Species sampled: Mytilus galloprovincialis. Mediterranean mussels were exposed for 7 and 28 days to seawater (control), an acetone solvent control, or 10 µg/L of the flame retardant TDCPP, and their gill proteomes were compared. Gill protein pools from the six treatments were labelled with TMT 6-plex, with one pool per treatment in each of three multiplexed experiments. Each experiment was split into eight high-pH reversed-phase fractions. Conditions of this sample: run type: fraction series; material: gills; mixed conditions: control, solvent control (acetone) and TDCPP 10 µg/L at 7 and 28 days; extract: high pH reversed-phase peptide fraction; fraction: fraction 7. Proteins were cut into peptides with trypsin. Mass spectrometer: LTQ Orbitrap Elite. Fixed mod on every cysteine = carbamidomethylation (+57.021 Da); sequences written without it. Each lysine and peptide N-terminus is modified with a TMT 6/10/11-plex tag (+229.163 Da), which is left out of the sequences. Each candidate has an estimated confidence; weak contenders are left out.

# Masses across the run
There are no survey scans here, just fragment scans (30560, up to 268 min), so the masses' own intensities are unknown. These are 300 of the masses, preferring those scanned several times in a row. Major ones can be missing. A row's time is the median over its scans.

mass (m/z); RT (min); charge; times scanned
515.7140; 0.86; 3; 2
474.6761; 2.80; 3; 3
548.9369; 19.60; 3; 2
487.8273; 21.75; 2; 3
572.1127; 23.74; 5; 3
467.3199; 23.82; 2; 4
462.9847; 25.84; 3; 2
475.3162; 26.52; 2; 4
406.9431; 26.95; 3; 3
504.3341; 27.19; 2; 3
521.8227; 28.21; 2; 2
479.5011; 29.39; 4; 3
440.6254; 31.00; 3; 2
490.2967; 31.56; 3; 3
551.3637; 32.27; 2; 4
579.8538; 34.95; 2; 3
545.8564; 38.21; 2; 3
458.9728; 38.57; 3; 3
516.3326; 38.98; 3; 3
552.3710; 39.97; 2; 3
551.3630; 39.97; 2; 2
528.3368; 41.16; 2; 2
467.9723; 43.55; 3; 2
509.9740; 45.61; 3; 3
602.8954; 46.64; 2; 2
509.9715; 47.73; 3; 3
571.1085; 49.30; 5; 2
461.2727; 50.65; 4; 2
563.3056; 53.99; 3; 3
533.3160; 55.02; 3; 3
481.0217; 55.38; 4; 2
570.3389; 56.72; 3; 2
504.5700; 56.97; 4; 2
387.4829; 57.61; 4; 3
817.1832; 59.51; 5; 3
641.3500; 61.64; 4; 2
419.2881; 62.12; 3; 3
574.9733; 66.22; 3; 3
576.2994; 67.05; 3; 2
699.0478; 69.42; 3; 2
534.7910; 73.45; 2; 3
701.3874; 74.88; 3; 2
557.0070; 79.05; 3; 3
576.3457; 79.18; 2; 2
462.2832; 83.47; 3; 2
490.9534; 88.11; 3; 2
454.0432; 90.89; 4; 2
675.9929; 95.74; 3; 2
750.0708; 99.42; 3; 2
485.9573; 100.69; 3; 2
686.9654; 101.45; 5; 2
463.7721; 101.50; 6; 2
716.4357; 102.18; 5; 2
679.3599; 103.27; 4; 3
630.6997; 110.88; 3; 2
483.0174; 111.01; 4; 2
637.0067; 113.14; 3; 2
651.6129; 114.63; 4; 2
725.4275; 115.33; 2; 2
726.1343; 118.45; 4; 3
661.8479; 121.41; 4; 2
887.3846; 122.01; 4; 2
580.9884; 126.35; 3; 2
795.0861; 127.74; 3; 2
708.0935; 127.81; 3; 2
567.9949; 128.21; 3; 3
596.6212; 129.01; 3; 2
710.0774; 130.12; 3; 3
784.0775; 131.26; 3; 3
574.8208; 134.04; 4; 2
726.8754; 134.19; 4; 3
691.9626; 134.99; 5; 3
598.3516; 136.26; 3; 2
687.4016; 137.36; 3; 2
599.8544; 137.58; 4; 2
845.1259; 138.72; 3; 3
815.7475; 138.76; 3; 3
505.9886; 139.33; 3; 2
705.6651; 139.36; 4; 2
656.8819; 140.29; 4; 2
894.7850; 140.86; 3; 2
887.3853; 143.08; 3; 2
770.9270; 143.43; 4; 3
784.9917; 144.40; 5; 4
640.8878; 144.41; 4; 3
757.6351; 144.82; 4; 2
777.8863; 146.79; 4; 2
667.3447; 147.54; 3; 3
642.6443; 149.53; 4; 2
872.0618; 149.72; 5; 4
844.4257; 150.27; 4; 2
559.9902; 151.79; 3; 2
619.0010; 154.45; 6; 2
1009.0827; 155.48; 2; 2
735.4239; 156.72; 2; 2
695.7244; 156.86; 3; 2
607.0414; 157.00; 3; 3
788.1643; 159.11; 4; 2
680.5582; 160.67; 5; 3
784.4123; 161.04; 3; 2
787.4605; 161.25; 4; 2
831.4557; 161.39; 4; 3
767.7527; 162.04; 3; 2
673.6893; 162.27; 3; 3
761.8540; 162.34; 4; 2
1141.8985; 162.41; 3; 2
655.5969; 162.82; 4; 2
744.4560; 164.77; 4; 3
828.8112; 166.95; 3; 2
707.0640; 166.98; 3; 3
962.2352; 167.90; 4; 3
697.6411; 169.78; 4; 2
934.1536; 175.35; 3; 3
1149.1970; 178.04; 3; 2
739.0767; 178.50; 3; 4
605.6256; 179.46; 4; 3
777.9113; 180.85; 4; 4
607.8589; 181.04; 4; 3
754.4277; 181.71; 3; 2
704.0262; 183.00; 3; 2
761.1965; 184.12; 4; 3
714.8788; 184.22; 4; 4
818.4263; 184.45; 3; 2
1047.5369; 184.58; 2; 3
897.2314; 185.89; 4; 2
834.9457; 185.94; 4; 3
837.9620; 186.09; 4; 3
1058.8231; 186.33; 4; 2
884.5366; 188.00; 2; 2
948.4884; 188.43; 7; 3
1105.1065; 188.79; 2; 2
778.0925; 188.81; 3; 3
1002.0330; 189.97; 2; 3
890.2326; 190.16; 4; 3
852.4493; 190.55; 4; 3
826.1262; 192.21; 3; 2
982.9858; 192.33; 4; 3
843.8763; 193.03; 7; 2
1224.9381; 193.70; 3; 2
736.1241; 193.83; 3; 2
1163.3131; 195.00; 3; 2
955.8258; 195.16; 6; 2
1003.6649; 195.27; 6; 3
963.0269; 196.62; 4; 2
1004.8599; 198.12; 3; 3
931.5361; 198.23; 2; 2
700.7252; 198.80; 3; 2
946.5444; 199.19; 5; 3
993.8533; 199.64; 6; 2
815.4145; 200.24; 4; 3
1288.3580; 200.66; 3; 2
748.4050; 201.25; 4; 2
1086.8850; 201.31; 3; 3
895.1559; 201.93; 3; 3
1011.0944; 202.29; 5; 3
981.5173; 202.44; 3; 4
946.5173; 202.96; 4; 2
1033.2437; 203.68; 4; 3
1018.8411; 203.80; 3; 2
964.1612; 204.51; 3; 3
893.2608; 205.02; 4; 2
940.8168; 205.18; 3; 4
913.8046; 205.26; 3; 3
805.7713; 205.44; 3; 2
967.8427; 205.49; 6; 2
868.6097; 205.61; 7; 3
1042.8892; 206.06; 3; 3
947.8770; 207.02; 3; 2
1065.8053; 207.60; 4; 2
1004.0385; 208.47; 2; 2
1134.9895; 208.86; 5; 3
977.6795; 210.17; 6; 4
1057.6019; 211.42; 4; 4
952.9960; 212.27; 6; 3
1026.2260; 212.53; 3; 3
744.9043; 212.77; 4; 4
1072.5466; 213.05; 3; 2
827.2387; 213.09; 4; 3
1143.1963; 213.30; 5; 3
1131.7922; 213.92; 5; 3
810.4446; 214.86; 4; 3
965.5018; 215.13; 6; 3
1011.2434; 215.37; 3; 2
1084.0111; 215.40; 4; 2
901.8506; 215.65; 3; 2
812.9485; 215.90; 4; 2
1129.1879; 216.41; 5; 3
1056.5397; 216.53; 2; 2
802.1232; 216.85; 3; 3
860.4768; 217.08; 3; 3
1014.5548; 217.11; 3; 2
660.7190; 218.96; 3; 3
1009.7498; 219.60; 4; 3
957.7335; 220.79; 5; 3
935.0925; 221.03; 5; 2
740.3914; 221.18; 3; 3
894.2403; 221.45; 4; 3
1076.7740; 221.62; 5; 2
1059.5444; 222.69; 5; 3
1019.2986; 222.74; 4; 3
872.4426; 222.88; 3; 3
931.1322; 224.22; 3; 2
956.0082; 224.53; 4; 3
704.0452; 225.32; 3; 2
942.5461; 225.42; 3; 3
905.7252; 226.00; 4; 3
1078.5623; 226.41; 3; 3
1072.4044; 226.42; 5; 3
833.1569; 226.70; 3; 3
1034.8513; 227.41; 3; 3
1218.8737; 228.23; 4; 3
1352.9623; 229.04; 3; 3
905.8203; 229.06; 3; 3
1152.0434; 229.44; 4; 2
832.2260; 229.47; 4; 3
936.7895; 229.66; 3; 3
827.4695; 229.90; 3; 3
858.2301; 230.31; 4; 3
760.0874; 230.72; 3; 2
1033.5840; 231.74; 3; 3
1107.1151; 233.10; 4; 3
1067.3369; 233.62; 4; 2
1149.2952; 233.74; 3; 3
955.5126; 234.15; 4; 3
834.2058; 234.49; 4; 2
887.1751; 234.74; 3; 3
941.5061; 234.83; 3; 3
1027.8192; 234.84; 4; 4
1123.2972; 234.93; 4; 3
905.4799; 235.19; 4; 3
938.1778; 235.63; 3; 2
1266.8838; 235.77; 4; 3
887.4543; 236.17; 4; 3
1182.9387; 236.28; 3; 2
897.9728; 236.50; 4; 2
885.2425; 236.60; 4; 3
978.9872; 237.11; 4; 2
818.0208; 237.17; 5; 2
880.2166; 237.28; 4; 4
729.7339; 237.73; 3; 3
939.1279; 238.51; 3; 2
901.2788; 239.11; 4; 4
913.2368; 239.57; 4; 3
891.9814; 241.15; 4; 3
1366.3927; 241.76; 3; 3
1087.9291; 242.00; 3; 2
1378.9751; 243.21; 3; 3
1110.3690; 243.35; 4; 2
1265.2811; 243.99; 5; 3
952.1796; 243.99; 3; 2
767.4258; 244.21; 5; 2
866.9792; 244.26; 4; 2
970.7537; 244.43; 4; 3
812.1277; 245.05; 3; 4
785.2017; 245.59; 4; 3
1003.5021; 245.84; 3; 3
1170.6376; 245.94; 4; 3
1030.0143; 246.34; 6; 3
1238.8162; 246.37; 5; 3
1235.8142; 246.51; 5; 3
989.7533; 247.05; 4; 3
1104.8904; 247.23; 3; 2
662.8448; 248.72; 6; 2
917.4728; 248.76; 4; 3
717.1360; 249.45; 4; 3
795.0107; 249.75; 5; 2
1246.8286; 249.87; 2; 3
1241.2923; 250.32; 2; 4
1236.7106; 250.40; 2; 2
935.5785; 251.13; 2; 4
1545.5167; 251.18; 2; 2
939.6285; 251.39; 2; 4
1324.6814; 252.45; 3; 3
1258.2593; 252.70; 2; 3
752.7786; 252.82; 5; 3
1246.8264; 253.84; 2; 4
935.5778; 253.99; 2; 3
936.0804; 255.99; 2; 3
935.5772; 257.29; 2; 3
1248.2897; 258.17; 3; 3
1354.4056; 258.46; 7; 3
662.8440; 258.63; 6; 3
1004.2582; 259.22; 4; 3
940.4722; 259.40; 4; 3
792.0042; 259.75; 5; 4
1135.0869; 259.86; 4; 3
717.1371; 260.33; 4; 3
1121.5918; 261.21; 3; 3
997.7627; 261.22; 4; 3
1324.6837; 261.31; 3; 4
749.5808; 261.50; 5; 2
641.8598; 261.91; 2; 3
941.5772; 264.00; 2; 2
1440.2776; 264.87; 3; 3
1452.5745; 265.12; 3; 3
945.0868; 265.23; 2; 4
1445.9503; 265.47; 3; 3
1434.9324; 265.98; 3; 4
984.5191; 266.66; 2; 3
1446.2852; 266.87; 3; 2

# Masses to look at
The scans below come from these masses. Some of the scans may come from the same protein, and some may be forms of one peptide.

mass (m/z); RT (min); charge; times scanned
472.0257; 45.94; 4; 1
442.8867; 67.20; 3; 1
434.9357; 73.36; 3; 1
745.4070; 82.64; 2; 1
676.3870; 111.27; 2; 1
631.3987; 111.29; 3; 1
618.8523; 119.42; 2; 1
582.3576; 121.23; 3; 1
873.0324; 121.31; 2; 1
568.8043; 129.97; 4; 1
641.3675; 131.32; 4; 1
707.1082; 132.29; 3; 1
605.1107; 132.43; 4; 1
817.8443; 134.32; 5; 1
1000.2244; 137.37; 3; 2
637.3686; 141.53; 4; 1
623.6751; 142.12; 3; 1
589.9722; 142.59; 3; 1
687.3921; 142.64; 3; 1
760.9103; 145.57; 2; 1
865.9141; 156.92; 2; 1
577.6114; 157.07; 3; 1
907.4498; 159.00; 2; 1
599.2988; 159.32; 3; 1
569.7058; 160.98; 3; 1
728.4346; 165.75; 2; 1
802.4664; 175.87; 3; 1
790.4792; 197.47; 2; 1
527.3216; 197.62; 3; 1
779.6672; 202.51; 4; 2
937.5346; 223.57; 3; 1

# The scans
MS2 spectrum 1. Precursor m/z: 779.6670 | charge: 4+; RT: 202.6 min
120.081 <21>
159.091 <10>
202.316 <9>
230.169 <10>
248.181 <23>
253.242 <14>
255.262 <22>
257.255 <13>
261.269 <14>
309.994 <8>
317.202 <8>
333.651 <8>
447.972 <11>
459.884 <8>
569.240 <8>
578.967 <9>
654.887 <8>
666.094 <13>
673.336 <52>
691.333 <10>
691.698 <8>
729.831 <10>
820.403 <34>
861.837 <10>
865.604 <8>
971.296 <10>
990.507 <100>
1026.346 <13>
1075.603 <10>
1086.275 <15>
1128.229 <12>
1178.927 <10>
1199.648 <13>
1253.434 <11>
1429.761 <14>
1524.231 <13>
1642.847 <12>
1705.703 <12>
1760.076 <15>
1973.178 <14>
Best hit: not identified

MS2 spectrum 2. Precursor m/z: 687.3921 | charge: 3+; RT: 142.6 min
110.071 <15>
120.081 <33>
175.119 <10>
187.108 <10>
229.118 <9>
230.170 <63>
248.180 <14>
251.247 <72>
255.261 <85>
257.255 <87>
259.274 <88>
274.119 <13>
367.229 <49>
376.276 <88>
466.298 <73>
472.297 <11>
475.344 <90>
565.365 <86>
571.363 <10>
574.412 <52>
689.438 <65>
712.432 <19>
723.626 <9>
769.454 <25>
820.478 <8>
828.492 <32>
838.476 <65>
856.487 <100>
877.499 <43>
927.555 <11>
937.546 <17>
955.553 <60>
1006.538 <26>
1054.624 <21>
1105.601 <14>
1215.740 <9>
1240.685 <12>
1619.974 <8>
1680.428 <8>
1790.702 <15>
Best hit: HVVFGSVVEGMDVVK [99%]
Protein: Peptidyl-prolyl cis-trans isomerase (MGAL_10B026660, A0A8B6BIH5)
Ions assigned: Imm-H (110.071), Imm-F (120.081), internal-SV (187.108), internal-VE (229.118), whole tag (230.170), b1 (367.229), y1 (376.276), b2 (466.298), y2 (475.344), b3 (565.365), y3 (574.412), y4 (689.438), b4 (712.432), b5 (769.454), y5 (820.478), a6 (828.492), b6-H2O (838.476), b6 (856.487), y6 (877.499), a7 (927.555), b7-H2O (937.546), b7 (955.553), y7 (1006.538), b8 (1054.624), y8 (1105.601), b10 (1240.685)

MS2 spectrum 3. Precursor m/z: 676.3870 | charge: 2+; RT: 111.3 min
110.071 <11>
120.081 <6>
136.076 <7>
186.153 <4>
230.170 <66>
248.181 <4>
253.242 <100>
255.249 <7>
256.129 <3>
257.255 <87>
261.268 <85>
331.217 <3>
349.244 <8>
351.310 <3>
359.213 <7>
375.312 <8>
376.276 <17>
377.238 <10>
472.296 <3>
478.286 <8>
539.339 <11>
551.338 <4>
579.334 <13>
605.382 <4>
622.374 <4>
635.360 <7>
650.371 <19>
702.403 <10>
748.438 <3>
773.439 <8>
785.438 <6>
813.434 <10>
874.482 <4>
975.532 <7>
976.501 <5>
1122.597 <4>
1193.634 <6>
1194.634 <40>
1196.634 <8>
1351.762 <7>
Best hit: FTTAYYK [99%]
Protein: Glutathione S-transferase omega (MGAL_10B008950, A0A8B6CNZ9)
Ions assigned: Imm-F (120.081), Imm-Y (136.076), whole tag (230.170), a1 (349.244), y1 (376.276), b1 (377.238), b2 (478.286), y2 (539.339), a3 (551.338), b3 (579.334), a4 (622.374), b4 (650.371), y3 (702.403), y4 (773.439), a5 (785.438), b5 (813.434), y5 (874.482), y6 (975.532), b6 (976.501), prec (1351.762)

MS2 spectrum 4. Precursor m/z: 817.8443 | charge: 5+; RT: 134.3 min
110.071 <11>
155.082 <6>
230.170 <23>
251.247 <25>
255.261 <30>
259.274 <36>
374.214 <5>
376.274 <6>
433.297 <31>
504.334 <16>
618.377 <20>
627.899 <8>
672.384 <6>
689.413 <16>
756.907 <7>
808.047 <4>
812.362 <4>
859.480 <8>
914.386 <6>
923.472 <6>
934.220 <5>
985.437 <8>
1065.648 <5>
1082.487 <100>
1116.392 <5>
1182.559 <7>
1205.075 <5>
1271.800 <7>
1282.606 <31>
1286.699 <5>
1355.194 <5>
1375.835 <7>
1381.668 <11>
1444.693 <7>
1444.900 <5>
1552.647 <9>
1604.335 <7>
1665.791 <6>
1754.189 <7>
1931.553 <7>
Best hit: SIYGNKFEDENFKLNHTGPGILSM[+15.9949]ANAGK [90%]
Protein: Peptidyl-prolyl cis-trans isomerase (MGAL_10B026660, A0A8B6BIH5)
Ions assigned: Imm-H (110.071), whole tag (230.170), y1 (376.274), y2 (433.297), y3 (504.334), y4 (618.377), y5-NH3 (672.384), y5 (689.413), b9^2+ (756.907), y7-CH4SO (859.480), y7 (923.472), y11-NH3 (1286.699)

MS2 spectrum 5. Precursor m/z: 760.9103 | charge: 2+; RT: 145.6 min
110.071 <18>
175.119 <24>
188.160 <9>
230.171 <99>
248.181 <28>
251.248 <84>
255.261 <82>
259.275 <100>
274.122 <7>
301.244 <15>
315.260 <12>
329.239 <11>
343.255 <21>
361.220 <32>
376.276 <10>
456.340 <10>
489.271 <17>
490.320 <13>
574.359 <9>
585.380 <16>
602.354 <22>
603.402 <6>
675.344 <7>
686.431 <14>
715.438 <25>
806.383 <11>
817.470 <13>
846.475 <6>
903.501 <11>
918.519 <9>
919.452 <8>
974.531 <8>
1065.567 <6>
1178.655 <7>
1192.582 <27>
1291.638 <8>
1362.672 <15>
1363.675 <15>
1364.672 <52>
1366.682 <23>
Best hit: VCLIMGAADSVR [99%]
Protein: RNA-binding protein Nova (MGAL_10B056144, A0A8B6DHI6)
Ions assigned: y1 (175.119), whole tag (230.171), a1 (301.244), b1 (329.239), y3 (361.220), b2 (489.271), a3 (574.359), b3 (602.354), y7 (675.344), b4 (715.438), y8 (806.383), b5 (846.475), b6 (903.501), b7 (974.531), y11 (1192.582)
Looks chimeric with: LLETMTINK (2+), giving y1 (376.276), b2 (456.340), y2 (490.320), b3 (585.380), y3 (603.402), b4 (686.431), b5 (817.470), b6 (918.519)

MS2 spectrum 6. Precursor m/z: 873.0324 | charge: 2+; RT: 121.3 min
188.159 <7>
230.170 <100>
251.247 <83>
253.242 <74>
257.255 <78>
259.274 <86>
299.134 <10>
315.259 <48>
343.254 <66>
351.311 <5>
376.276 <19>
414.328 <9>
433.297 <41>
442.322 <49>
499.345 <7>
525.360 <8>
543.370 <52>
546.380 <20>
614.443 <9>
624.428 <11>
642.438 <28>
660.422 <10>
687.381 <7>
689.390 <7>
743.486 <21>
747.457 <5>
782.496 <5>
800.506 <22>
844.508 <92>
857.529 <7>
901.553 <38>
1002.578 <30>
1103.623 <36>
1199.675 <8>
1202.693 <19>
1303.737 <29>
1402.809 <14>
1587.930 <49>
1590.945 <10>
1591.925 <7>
Best hit: IVTVTGTPSNIGK [99%]
Protein: RNA-binding protein Nova (MGAL_10B056144, A0A8B6DHI6)
Ions assigned: whole tag (230.170), internal-PSN (299.134), a1 (315.259), b1 (343.254), y1 (376.276), a2 (414.328), y2 (433.297), b2 (442.322), b3-H2O (525.360), b3 (543.370), y3 (546.380), a4 (614.443), b4-H2O (624.428), b4 (642.438), y4 (660.422), b5 (743.486), y5 (747.457), b6-H2O (782.496), b6 (800.506), y6 (844.508), b7 (901.553), y8 (1002.578), y9 (1103.623), b10 (1199.675), y10 (1202.693), y11 (1303.737), y12 (1402.809)

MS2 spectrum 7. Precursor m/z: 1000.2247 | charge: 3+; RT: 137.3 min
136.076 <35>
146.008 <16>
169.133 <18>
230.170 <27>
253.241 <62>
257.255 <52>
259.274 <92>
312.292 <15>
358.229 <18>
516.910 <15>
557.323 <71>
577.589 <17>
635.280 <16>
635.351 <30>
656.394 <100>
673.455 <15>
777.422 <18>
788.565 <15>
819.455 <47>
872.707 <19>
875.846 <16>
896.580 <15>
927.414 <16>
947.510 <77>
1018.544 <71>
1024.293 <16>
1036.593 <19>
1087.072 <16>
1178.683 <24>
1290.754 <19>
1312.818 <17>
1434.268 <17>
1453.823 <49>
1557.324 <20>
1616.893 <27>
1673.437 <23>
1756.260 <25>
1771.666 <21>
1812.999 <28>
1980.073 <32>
Best hit: GAAGAVYQAPAPVYGKYVAAPVYTR [90%]
Protein: Collagen, type IV, alpha (MGAL_10B056450, A0A8B6EZ83)
Ions assigned: Imm-Y (136.076), whole tag (230.170), b2 (358.229), b5 (557.323), y5 (635.351), b6 (656.394), y7 (777.422), b7 (819.455), b8 (947.510), b9 (1018.544), y11 (1453.823), y12 (1616.893), y14 (1812.999)

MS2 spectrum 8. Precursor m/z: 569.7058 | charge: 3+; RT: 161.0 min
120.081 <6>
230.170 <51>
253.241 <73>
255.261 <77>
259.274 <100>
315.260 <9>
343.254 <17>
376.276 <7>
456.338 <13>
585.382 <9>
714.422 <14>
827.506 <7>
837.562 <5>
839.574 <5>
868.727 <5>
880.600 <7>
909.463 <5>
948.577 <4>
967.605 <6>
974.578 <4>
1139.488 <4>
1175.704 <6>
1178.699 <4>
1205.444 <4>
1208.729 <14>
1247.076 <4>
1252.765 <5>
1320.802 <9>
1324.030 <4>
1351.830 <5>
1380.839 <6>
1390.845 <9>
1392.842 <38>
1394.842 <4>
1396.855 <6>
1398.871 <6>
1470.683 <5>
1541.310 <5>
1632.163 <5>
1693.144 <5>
Best hit: LLEEIFKK [99%]
Protein: non-specific serine/threonine protein kinase (MGAL_10B048371, A0A8B6EUC4)
Ions assigned: Imm-F (120.081), whole tag (230.170), a1 (315.260), b1 (343.254), y1 (376.276), b2 (456.338), b3 (585.382), b4 (714.422), b5 (827.506), y3 (880.600), b6 (974.578)

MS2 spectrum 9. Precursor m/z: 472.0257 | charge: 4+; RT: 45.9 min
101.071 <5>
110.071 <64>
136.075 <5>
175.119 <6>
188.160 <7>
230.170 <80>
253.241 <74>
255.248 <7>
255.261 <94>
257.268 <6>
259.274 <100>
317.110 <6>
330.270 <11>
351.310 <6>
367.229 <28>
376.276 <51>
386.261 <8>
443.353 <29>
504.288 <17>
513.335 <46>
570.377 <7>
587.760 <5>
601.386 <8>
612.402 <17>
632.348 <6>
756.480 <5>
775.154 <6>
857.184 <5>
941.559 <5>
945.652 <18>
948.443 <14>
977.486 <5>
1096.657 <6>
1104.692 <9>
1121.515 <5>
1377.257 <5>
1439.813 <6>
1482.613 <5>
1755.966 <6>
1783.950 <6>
Best hit: HHQSNDVILVHK [99%]
Protein: Lymphocyte cytosolic protein 2 (MGAL_10B042320, A0A8B6F2D5)
Ions assigned: Imm-Q (101.071), Imm-H (110.071), whole tag (230.170), internal-SND (317.110), b1 (367.229), y1 (376.276), b2 (504.288), y2 (513.335), y3 (612.402), b3 (632.348), b6 (948.443)

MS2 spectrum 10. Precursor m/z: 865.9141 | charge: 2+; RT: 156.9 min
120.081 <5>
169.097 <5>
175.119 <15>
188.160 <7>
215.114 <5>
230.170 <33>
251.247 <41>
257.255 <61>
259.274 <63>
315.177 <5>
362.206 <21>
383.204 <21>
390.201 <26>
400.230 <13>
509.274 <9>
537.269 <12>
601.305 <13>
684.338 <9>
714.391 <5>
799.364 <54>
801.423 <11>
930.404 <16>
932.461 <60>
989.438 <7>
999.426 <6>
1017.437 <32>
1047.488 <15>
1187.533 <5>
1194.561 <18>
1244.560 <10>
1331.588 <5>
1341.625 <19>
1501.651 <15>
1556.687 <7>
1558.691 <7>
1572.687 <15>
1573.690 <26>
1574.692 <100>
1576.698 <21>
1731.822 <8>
Best hit: CFFDMSIGGSPAGR [99%]
Protein: Peptidyl-prolyl cis-trans isomerase (MGAL_10B026660, A0A8B6BIH5)
Ions assigned: Imm-F (120.081), internal-PA (169.097), y1 (175.119), y2-NH3 (215.114), whole tag (230.170), a1 (362.206), y4-NH3 (383.204), b1 (390.201), y4 (400.230), a2 (509.274), b2 (537.269), y7 (601.305), b3 (684.338), y8 (714.391), b4 (799.364), y9 (801.423), b5 (930.404), y10 (932.461), a6 (989.438), b6-H2O (999.426), b6 (1017.437), y11 (1047.488), b8 (1187.533), y12 (1194.561), b9 (1244.560), b10 (1331.588), y13 (1341.625)

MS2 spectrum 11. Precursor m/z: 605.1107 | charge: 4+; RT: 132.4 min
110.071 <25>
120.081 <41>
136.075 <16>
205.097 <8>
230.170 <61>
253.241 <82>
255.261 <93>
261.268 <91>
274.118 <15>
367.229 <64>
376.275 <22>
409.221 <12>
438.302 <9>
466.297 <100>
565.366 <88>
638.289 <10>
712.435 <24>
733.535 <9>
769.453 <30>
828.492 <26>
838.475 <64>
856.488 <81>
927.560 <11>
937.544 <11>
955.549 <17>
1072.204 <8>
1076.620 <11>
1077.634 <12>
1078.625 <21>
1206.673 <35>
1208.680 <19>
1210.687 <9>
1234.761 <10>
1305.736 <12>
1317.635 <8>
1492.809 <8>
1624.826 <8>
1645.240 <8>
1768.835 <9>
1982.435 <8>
Compared with scan 2, this peptide measures about 357.26 Da heavier. The peaks in common include that scan's b1, b2, b3, b4, b5, b6, b7 and y1. Shifted by that mass: that scan's y6 to 1234.761 (y7 here).
Best hit: HVVFGSVVEGMDVVKK [99%]
Protein: Peptidyl-prolyl cis-trans isomerase (MGAL_10B026660, A0A8B6BIH5)
Ions assigned: Imm-H (110.071), Imm-F (120.081), internal-FG (205.097), whole tag (230.170), b1 (367.229), y1 (376.275), a2 (438.302), b2 (466.297), b3 (565.366), b4 (712.435), y2 (733.535), b5 (769.453), a6 (828.492), b6-H2O (838.475), b6 (856.488), a7 (927.560), b7-H2O (937.544), b7 (955.549), y7 (1234.761)

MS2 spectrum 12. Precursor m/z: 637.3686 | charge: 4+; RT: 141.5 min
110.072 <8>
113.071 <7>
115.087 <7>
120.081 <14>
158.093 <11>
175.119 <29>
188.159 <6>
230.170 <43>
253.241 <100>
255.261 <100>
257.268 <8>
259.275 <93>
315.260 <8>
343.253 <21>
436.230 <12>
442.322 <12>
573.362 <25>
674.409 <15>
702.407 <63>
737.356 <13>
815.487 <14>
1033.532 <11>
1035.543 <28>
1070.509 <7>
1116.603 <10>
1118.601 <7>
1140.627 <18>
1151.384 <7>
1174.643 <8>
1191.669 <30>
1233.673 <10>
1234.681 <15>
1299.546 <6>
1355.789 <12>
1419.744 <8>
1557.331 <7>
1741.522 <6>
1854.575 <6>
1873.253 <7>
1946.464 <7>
Best hit: IVMELRADVVPKTAENFR [99%]
Protein: Peptidyl-prolyl cis-trans isomerase (MGAL_10B026660, A0A8B6BIH5)
Ions assigned: Imm-F (120.081), y1-NH3 (158.093), y1 (175.119), whole tag (230.170), a1 (315.260), b1 (343.253), y3 (436.230), b2 (442.322), b3 (573.362), a4 (674.409), b4 (702.407), y6 (737.356), b5 (815.487), b8-NH3 (1140.627), y8-NH3 (1174.643), y8 (1191.669), b10 (1355.789)

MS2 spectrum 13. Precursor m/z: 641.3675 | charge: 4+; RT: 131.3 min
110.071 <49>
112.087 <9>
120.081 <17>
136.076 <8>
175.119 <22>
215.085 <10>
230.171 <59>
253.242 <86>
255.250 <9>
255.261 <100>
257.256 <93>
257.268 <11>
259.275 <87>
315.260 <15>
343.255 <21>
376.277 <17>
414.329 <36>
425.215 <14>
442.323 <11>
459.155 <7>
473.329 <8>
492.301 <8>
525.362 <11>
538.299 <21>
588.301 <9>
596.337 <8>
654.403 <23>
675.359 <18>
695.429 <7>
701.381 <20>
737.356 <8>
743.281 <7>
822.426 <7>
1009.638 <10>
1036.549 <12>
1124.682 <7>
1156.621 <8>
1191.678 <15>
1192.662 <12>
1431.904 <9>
Against scan 12, the neutral mass is about 16.00 Da heavier. Shared peaks include scan 12's b1, b2, y1, y6 and y8.
Best hit: IVM[+15.9949]ELRADVVPKTAENFR [90%]
Protein: Peptidyl-prolyl cis-trans isomerase (MGAL_10B026660, A0A8B6BIH5)
Ions assigned: Imm-R-NH3 (112.087), Imm-F (120.081), y1 (175.119), whole tag (230.171), a1 (315.260), b1 (343.255), a2 (414.329), b2 (442.323), b3-CH4SO (525.362), y8^2+ (596.337), b4-CH4SO (654.403), y6 (737.356), b8-NH3 (1156.621), y8 (1191.678)

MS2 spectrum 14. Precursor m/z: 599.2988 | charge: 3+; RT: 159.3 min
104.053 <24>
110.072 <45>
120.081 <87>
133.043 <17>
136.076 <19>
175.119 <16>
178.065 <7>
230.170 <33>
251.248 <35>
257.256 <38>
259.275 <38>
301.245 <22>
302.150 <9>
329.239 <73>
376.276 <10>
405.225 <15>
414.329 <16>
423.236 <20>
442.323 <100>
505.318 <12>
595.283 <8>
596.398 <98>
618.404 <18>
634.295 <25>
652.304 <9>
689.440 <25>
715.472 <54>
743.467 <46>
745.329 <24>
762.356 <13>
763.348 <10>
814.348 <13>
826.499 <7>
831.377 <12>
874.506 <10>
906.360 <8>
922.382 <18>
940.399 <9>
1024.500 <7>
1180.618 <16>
Best hit: none found

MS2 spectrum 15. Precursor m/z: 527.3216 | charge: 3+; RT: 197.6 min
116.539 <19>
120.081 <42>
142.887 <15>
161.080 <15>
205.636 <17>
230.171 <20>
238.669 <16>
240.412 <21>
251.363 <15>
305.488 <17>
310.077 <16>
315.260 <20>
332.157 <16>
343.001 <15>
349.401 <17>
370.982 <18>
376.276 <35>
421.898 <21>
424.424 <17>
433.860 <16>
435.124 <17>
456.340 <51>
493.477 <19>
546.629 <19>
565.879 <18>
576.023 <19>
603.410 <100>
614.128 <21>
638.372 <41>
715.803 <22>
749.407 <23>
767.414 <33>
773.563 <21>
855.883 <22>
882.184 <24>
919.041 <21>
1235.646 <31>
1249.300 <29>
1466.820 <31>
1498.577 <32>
Best hit: IIFPLEFDK [98%]
Protein: Switch-associated protein 70 (MGAL_10B036835, A0A8B6D610)
Ions assigned: Imm-F (120.081), whole tag (230.171), a1 (315.260), y1 (376.276), b2 (456.340), b3 (603.410), y3 (638.372), y4-H2O (749.407), y4 (767.414)

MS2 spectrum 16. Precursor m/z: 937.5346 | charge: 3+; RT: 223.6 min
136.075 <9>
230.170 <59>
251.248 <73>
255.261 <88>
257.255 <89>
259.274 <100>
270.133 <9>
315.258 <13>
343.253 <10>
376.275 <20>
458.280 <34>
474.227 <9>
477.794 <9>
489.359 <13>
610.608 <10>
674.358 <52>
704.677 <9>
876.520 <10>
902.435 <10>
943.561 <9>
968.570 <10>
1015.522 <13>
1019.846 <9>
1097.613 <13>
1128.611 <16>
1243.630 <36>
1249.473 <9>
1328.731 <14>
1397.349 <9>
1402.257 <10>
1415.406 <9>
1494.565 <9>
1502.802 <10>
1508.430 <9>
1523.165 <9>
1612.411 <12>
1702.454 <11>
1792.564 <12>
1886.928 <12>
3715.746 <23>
Best hit: IDTN[+0.9840]GNGLLDKLEFANFLK [95%]
Protein: Switch-associated protein 70 (MGAL_10B036835, A0A8B6D610)
Ions assigned: whole tag (230.170), a1 (315.258), b1 (343.253), y1 (376.275), b2 (458.280), y2 (489.359), b4 (674.358), b7 (902.435), y6 (968.570), b8 (1015.522), y7 (1097.613), b9 (1128.611), b10 (1243.630)

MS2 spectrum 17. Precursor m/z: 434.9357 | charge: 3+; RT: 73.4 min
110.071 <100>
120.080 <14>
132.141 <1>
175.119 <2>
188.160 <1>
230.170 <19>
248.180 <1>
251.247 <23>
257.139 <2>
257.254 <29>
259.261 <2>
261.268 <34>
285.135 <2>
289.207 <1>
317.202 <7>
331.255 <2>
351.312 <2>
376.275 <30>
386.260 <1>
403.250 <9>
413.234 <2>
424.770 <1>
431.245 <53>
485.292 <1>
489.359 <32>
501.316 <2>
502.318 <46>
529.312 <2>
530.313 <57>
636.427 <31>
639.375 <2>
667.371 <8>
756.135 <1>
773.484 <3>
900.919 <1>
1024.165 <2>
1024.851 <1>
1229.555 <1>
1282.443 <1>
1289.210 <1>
Best hit: SNVHFIK [99%]
Protein: Uncharacterized protein (MGAL_10B005571, A0A8B6DK78)
Ions assigned: Imm-H (110.071), Imm-F (120.080), whole tag (230.170), internal-HF-CO (257.139), internal-HF (285.135), a1 (289.207), b1 (317.202), y1 (376.275), a2 (403.250), b2-H2O (413.234), b2 (431.245), y6-NH3^2+ (485.292), y2 (489.359), a3 (502.318), b3 (530.313), y3 (636.427), a4 (639.375), b4 (667.371), y4 (773.484)

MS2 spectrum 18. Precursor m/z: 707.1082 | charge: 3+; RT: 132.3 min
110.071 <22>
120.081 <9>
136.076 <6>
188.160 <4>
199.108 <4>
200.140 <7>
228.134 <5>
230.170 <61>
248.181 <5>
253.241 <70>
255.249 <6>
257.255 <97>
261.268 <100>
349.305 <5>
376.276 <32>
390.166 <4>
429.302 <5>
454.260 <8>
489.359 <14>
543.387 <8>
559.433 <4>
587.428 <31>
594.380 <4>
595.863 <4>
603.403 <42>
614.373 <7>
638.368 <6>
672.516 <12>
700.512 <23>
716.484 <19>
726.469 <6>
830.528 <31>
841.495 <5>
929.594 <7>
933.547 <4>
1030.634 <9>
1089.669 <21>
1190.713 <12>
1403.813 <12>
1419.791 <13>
Best hit: KIPYETVNINLK [99%]
Protein: Glutathione S-transferase omega (MGAL_10B008950, A0A8B6CNZ9)
Ions assigned: Imm-Y (136.076), whole tag (230.170), y1 (376.276), internal-PYE (390.166), y2 (489.359), a1 (559.433), b1 (587.428), b6^2+ (595.863), y3 (603.403), a2 (672.516), b2 (700.512), y4 (716.484), y5 (830.528), y6 (929.594), y7 (1030.634), b5 (1089.669), b6 (1190.713), b8 (1403.813), y10 (1419.791)

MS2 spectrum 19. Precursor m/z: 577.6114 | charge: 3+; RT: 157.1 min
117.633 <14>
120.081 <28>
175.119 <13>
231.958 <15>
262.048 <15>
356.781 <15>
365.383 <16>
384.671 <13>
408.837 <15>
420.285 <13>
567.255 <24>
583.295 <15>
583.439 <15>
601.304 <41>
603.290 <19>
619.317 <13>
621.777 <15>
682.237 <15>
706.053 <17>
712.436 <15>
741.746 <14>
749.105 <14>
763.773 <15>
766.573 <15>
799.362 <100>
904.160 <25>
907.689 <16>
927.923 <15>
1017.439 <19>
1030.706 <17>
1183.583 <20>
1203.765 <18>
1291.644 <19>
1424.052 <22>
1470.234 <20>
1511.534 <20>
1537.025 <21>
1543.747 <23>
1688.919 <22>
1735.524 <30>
The same neutral mass as scan 10, at another charge and at about the same time. Recurring here: scan 10's b4, b6, y1 and y7.
Best hit: CFFDMSIGGSPAGR [90%]
Protein: Peptidyl-prolyl cis-trans isomerase (MGAL_10B026660, A0A8B6BIH5)
Ions assigned: Imm-F (120.081), y1 (175.119), y7-H2O (583.295), y7 (601.304), b4 (799.362), b6 (1017.439)

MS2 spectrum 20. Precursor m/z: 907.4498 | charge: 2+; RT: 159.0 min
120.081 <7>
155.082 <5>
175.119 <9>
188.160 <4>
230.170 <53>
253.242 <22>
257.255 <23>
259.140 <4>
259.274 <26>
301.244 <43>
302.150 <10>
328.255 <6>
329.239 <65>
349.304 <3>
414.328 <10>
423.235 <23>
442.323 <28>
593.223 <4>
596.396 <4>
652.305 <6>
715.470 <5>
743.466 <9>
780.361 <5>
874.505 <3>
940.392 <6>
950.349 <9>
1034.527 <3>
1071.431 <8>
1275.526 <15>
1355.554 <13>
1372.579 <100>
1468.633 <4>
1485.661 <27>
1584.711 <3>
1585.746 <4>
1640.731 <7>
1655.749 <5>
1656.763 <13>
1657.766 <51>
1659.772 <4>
Best hit: VIPGFMCQGGDFTR [99%]
Protein: Peptidyl-prolyl cis-trans isomerase (MGAL_10B026660, A0A8B6BIH5)
Ions assigned: Imm-F (120.081), internal-PG (155.082), y1 (175.119), whole tag (230.170), y2-NH3 (259.140), a1 (301.244), internal-PGF (302.150), b1 (329.239), a2 (414.328), y3 (423.235), b2 (442.323), internal-PGFMC (593.223), b4 (596.396), y6 (652.305), a5 (715.470), b5 (743.466), y7 (780.361), b6 (874.505), y8 (940.392), b7 (1034.527), y9 (1071.431), y11 (1275.526), y12-NH3 (1355.554), y12 (1372.579), y13-NH3 (1468.633), y13 (1485.661)

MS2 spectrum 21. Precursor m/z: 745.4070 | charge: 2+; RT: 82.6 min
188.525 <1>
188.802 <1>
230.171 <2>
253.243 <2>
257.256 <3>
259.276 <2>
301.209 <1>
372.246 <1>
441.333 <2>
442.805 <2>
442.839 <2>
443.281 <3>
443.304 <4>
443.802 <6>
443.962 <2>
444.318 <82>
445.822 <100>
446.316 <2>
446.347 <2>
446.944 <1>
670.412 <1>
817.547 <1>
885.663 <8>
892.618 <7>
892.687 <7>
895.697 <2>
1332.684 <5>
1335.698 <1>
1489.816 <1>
Best hit: AAAVQAFNQANR [90%]
Protein: Xanthine dehydrogenase/oxidase (MGAL_10B087144, A0A8B6BWG6)
Ions assigned: whole tag (230.171), b1 (301.209), b2 (372.246), b3 (443.281), b5 (670.412), prec (1489.816)

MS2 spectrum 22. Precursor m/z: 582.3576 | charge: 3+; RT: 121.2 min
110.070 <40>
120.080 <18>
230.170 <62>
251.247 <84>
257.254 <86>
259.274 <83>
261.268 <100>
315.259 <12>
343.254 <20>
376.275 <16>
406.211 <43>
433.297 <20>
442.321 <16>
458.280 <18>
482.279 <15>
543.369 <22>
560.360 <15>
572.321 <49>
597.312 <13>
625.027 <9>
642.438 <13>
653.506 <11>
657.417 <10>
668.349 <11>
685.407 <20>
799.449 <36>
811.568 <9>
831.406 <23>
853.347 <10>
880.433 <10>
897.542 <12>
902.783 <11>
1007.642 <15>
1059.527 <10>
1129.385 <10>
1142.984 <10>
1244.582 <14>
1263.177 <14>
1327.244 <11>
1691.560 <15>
The same neutral mass as scan 6, at another charge and at about the same time. Recurring here: scan 6's b1, b2, b3, b4, y1 and y2.
Best hit: IVTVTGTPSNIGK [90%]
Protein: RNA-binding protein Nova (MGAL_10B056144, A0A8B6DHI6)
Ions assigned: whole tag (230.170), a1 (315.259), b1 (343.254), y1 (376.275), y2 (433.297), b2 (442.321), b3 (543.369), b4 (642.438)

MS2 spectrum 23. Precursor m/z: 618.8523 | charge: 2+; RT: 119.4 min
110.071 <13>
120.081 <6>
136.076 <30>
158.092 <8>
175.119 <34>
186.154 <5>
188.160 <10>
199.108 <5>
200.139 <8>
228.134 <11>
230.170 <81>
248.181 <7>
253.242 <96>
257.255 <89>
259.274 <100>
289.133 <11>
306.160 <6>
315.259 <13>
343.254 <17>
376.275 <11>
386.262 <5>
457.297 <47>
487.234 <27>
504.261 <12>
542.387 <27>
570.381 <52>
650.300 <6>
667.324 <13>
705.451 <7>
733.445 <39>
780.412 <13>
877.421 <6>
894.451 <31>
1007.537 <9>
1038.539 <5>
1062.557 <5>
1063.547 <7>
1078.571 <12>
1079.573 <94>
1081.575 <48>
Best hit: INIYPTMR [99%]
Protein: Thioredoxin domain-containing protein (MGAL_10B068796, A0A8B6HM16)
Ions assigned: Imm-Y (136.076), y1-NH3 (158.092), y1 (175.119), whole tag (230.170), y2-NH3 (289.133), y2 (306.160), a1 (315.259), b1 (343.254), b2 (457.297), y4-NH3 (487.234), y4 (504.261), a3 (542.387), b3 (570.381), y5-NH3 (650.300), y5 (667.324), a4 (705.451), b4 (733.445), y6 (780.412), y7-NH3 (877.421), y7 (894.451)

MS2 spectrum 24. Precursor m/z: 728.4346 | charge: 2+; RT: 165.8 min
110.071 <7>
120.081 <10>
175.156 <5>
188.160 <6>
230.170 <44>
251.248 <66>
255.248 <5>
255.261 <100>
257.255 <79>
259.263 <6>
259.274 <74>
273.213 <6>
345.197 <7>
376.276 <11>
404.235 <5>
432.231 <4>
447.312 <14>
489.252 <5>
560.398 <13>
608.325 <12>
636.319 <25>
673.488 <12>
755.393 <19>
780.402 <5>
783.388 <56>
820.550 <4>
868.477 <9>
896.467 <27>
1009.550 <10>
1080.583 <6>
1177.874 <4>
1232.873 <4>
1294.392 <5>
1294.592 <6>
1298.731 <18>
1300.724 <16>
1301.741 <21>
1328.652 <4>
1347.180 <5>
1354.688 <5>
Best hit: DSGFFILAK [99%]
Protein: a variant or close relative of Switch-associated protein 70 (MGAL_10B036835, A0A8B6D610)
Ions assigned: Imm-F (120.081), whole tag (230.170), b1 (345.197), y1 (376.276), a2 (404.235), b2 (432.231), y2 (447.312), b3 (489.252), y3 (560.398), a4 (608.325), b4 (636.319), y4 (673.488), a5 (755.393), b5 (783.388), y5 (820.550), a6 (868.477), b6 (896.467), b7 (1009.550), b8 (1080.583)

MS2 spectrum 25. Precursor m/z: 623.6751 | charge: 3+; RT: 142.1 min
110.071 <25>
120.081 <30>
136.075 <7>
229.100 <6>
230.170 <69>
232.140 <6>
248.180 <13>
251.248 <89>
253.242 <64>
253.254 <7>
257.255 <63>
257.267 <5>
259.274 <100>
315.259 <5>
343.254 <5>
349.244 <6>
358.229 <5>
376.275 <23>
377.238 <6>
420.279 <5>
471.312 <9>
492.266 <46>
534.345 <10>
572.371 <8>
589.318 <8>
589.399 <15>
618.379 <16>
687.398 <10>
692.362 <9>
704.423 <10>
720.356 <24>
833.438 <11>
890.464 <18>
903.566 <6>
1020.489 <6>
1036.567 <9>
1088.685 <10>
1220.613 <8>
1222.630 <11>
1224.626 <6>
Best hit: FDPMLGFQN[+0.9840]GRK [99%]
Protein: NADH dehydrogenase [ubiquinone] 1 beta subcomplex subunit 7 (MGAL_10B074610, A0A8B6F5Y0)
Ions assigned: Imm-F (120.081), whole tag (230.170), a1 (349.244), y1 (376.275), b1 (377.238), b2 (492.266), y3-NH3 (572.371), b3 (589.318), y3 (589.399), y4-NH3 (687.398), a4 (692.362), y4 (704.423), b4 (720.356), b5 (833.438), b6 (890.464), y7 (1036.567)

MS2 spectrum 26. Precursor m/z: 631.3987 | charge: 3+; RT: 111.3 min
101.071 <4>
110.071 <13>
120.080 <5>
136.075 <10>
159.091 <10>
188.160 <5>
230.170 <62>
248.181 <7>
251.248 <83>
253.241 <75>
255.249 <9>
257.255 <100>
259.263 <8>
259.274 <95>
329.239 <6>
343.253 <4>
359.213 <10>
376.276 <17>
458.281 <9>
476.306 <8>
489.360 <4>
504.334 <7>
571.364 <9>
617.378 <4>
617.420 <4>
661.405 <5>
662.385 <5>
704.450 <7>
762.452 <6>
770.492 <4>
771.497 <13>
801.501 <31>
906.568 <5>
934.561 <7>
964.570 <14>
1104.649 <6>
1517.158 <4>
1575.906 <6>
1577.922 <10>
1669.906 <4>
Best hit: EVLKYPSIQK [99%]
Protein: glutamine--tRNA ligase (MGAL_10B092239A, A0A8B6FS73)
Ions assigned: Imm-Q (101.071), Imm-Y (136.075), whole tag (230.170), b1 (359.213), y1 (376.276), b2 (458.281), y2 (504.334), b3 (571.364), y3 (617.420), y4 (704.450), y5 (801.501), y6 (964.570)

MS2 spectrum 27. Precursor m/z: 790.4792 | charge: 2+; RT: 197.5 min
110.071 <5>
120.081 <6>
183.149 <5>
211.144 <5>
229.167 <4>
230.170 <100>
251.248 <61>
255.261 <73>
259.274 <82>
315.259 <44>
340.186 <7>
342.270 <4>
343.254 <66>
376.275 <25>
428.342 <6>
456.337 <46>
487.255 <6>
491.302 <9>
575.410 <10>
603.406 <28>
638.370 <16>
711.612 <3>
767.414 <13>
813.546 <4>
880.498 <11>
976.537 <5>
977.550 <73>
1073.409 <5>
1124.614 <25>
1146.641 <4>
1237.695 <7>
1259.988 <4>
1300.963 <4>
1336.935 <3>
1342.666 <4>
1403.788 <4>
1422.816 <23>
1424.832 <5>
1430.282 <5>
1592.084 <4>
Same neutral mass as scan 15, at another charge and at about the same time. Recurring here: that scan's b2, b3, y1, y3 and y4.
Best hit: IIFPLEFDK [99%]
Protein: Switch-associated protein 70 (MGAL_10B036835, A0A8B6D610)
Ions assigned: Imm-F (120.081), internal-PL-CO (183.149), internal-PL (211.144), whole tag (230.170), a1 (315.259), internal-PLE (340.186), b1 (343.254), y1 (376.275), a2 (428.342), b2 (456.337), internal-FPLE (487.255), y2 (491.302), a3 (575.410), b3 (603.406), y3 (638.370), y4 (767.414), b5 (813.546), y5 (880.498), y6 (977.550), y7 (1124.614), y8 (1237.695)

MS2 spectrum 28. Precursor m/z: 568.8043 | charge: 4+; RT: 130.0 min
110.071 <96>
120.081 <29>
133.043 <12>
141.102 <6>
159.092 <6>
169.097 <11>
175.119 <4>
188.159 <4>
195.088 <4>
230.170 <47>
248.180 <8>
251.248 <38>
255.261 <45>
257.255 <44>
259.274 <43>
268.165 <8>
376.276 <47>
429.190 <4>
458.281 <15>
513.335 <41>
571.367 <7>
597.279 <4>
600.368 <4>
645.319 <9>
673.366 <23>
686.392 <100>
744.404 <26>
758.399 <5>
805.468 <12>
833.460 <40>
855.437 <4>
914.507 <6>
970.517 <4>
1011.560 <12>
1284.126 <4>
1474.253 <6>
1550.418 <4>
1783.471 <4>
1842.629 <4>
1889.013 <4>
Best hit: VELDFHGSFPAVACHK [99%]
Protein: Thioredoxin domain-containing protein (MGAL_10B068796, A0A8B6HM16)
Ions assigned: Imm-H (110.071), Imm-F (120.081), Imm-C(cam) (133.043), internal-PA-CO (141.102), internal-PA (169.097), internal-HG (195.088), whole tag (230.170), internal-PAV (268.165), y1 (376.276), internal-FHGS (429.190), b2 (458.281), y2 (513.335), b3 (571.367), y3 (673.366), b4 (686.392), y4 (744.404), a5 (805.468), b5 (833.460), y6 (914.507), b6 (970.517), y7 (1011.560)

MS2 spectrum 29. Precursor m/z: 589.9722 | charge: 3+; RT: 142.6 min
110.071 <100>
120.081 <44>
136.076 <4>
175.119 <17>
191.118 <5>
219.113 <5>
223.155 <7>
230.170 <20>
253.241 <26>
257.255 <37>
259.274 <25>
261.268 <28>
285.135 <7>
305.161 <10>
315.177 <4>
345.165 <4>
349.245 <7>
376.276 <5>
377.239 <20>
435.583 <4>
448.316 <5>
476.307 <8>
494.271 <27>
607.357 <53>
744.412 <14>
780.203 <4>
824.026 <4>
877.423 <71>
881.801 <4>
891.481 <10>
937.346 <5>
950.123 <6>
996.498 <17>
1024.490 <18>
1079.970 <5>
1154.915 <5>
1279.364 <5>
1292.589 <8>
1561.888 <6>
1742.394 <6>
Best hit: FVDNGDFHITAFR [99%]
Protein: a variant or close relative of Switch-associated protein 70 (MGAL_10B036835, A0A8B6D610)
Ions assigned: Imm-H (110.071), Imm-F (120.081), y1 (175.119), internal-AF-CO (191.118), internal-AF (219.113), whole tag (230.170), internal-FH (285.135), y2-NH3 (305.161), a1 (349.245), b1 (377.239), a2 (448.316), b2 (476.307), y4 (494.271), y5 (607.357), y6 (744.412), b6 (877.423), y7 (891.481), a7 (996.498), b7 (1024.490), y11 (1292.589)

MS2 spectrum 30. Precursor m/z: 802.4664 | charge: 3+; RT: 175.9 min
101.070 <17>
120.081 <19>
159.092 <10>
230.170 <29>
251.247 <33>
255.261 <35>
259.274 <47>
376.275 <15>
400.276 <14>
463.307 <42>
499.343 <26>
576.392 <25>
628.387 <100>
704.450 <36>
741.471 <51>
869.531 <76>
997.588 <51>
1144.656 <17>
Best hit: GIVELQQFTQTNIQISK [99%]
Protein: RNA-binding protein Nova (MGAL_10B056144, A0A8B6DHI6)
Ions assigned: Imm-Q (101.070), Imm-F (120.081), whole tag (230.170), y1 (376.275), b2 (400.276), y2 (463.307), b3 (499.343), y3 (576.392), b4 (628.387), y4 (704.450), b5 (741.471), b6 (869.531), b7 (997.588), b8 (1144.656)

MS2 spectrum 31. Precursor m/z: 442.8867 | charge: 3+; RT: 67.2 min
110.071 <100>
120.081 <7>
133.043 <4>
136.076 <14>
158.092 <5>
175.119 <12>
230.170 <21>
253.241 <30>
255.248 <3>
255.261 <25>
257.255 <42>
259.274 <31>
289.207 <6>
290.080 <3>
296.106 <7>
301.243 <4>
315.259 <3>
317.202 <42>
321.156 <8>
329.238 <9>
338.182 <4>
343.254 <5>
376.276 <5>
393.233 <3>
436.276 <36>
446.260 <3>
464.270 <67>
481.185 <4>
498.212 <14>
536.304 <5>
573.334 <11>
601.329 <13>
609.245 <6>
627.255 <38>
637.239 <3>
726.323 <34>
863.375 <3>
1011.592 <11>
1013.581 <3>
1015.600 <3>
Best hit: SFHVECYR [99%]
Protein: Lipoma-prefererred partner (MGAL_10B071696, A0A8B6C583)
Ions assigned: Imm-H (110.071), Imm-F (120.081), Imm-C(cam) (133.043), Imm-Y (136.076), y1-NH3 (158.092), y1 (175.119), whole tag (230.170), a1 (289.207), internal-EC (290.080), b1 (317.202), y2-NH3 (321.156), y2 (338.182), a2 (436.276), b2-H2O (446.260), b2 (464.270), y3-NH3 (481.185), y3 (498.212), a3 (573.334), b3 (601.329), y4-H2O (609.245), y4 (627.255), y5 (726.323), y6 (863.375)

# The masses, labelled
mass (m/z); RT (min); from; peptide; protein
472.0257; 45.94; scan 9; HHQSNDVILVHK; Lymphocyte cytosolic protein 2 (A0A8B6F2D5)
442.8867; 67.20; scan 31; SFHVECYR; Lipoma-prefererred partner (A0A8B6C583)
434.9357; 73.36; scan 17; SNVHFIK; Uncharacterized protein (A0A8B6DK78)
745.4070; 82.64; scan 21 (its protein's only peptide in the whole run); AAAVQAFNQANR; Xanthine dehydrogenase/oxidase (A0A8B6BWG6) (rests on one peptide)
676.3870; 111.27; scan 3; FTTAYYK; Glutathione S-transferase omega (A0A8B6CNZ9)
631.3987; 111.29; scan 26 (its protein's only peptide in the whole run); EVLKYPSIQK; glutamine--tRNA ligase (A0A8B6FS73) (rests on one peptide)
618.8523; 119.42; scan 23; INIYPTMR; Thioredoxin domain-containing protein (A0A8B6HM16)
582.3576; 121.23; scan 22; IVTVTGTPSNIGK; RNA-binding protein Nova (A0A8B6DHI6)
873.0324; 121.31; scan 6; IVTVTGTPSNIGK; RNA-binding protein Nova (A0A8B6DHI6)
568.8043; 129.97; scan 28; VELDFHGSFPAVACHK; Thioredoxin domain-containing protein (A0A8B6HM16)
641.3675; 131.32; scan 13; IVM[+15.9949]ELRADVVPKTAENFR; Peptidyl-prolyl cis-trans isomerase (A0A8B6BIH5)
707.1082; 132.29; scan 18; KIPYETVNINLK; Glutathione S-transferase omega (A0A8B6CNZ9)
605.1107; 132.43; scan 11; HVVFGSVVEGMDVVKK; Peptidyl-prolyl cis-trans isomerase (A0A8B6BIH5)
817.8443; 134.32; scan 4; SIYGNKFEDENFKLNHTGPGILSM[+15.9949]ANAGK; Peptidyl-prolyl cis-trans isomerase (A0A8B6BIH5)
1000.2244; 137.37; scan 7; GAAGAVYQAPAPVYGKYVAAPVYTR; Collagen, type IV, alpha (A0A8B6EZ83)
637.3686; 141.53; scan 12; IVMELRADVVPKTAENFR; Peptidyl-prolyl cis-trans isomerase (A0A8B6BIH5)
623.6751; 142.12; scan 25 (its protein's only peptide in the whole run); FDPMLGFQN[+0.9840]GRK; NADH dehydrogenase [ubiquinone] 1 beta subcomplex subunit 7 (A0A8B6F5Y0) (rests on one peptide)
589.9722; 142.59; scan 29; FVDNGDFHITAFR; a variant or close relative of Switch-associated protein 70 (A0A8B6D610)
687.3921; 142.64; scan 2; HVVFGSVVEGMDVVK; Peptidyl-prolyl cis-trans isomerase (A0A8B6BIH5)
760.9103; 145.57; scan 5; VCLIMGAADSVR; RNA-binding protein Nova (A0A8B6DHI6)
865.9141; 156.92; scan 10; CFFDMSIGGSPAGR; Peptidyl-prolyl cis-trans isomerase (A0A8B6BIH5)
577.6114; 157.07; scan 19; CFFDMSIGGSPAGR; Peptidyl-prolyl cis-trans isomerase (A0A8B6BIH5)
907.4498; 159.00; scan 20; VIPGFMCQGGDFTR; Peptidyl-prolyl cis-trans isomerase (A0A8B6BIH5)
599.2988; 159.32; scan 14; unlabelled; -
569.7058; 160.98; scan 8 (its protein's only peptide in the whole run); LLEEIFKK; non-specific serine/threonine protein kinase (A0A8B6EUC4) (rests on one peptide)
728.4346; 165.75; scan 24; DSGFFILAK; a variant or close relative of Switch-associated protein 70 (A0A8B6D610)
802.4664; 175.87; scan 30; GIVELQQFTQTNIQISK; RNA-binding protein Nova (A0A8B6DHI6)
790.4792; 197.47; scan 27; IIFPLEFDK; Switch-associated protein 70 (A0A8B6D610)
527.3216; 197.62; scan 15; IIFPLEFDK; Switch-associated protein 70 (A0A8B6D610)
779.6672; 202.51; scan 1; unlabelled; -
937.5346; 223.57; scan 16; IDTN[+0.9840]GNGLLDKLEFANFLK; Switch-associated protein 70 (A0A8B6D610)

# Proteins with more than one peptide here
- Scans 2, 4, 10, 11, 12, 13, 19 and 20: 6 peptides of Peptidyl-prolyl cis-trans isomerase (MGAL_10B026660, A0A8B6BIH5). These scans cover residues 20-51, 70-83, 91-119 and 140-155 of its 178 residues.
- Scans 3 and 18: 2 peptides of Glutathione S-transferase omega (MGAL_10B008950, A0A8B6CNZ9). These scans cover residues 42-53 and 118-124 of its 239 residues.
- Scans 5, 6, 22 and 30: 3 peptides of RNA-binding protein Nova (MGAL_10B056144, A0A8B6DHI6). These scans cover residues 92-103, 542-558 and 570-582 of its 604 residues.
- Scans 15, 16, 24, 27 and 29: 4 peptides of Switch-associated protein 70 (MGAL_10B036835, A0A8B6D610) or of its close relatives.
- Scans 23 and 28: 2 peptides of Thioredoxin domain-containing protein (MGAL_10B068796, A0A8B6HM16). These scans cover residues 326-341 and 508-515 of its 918 residues.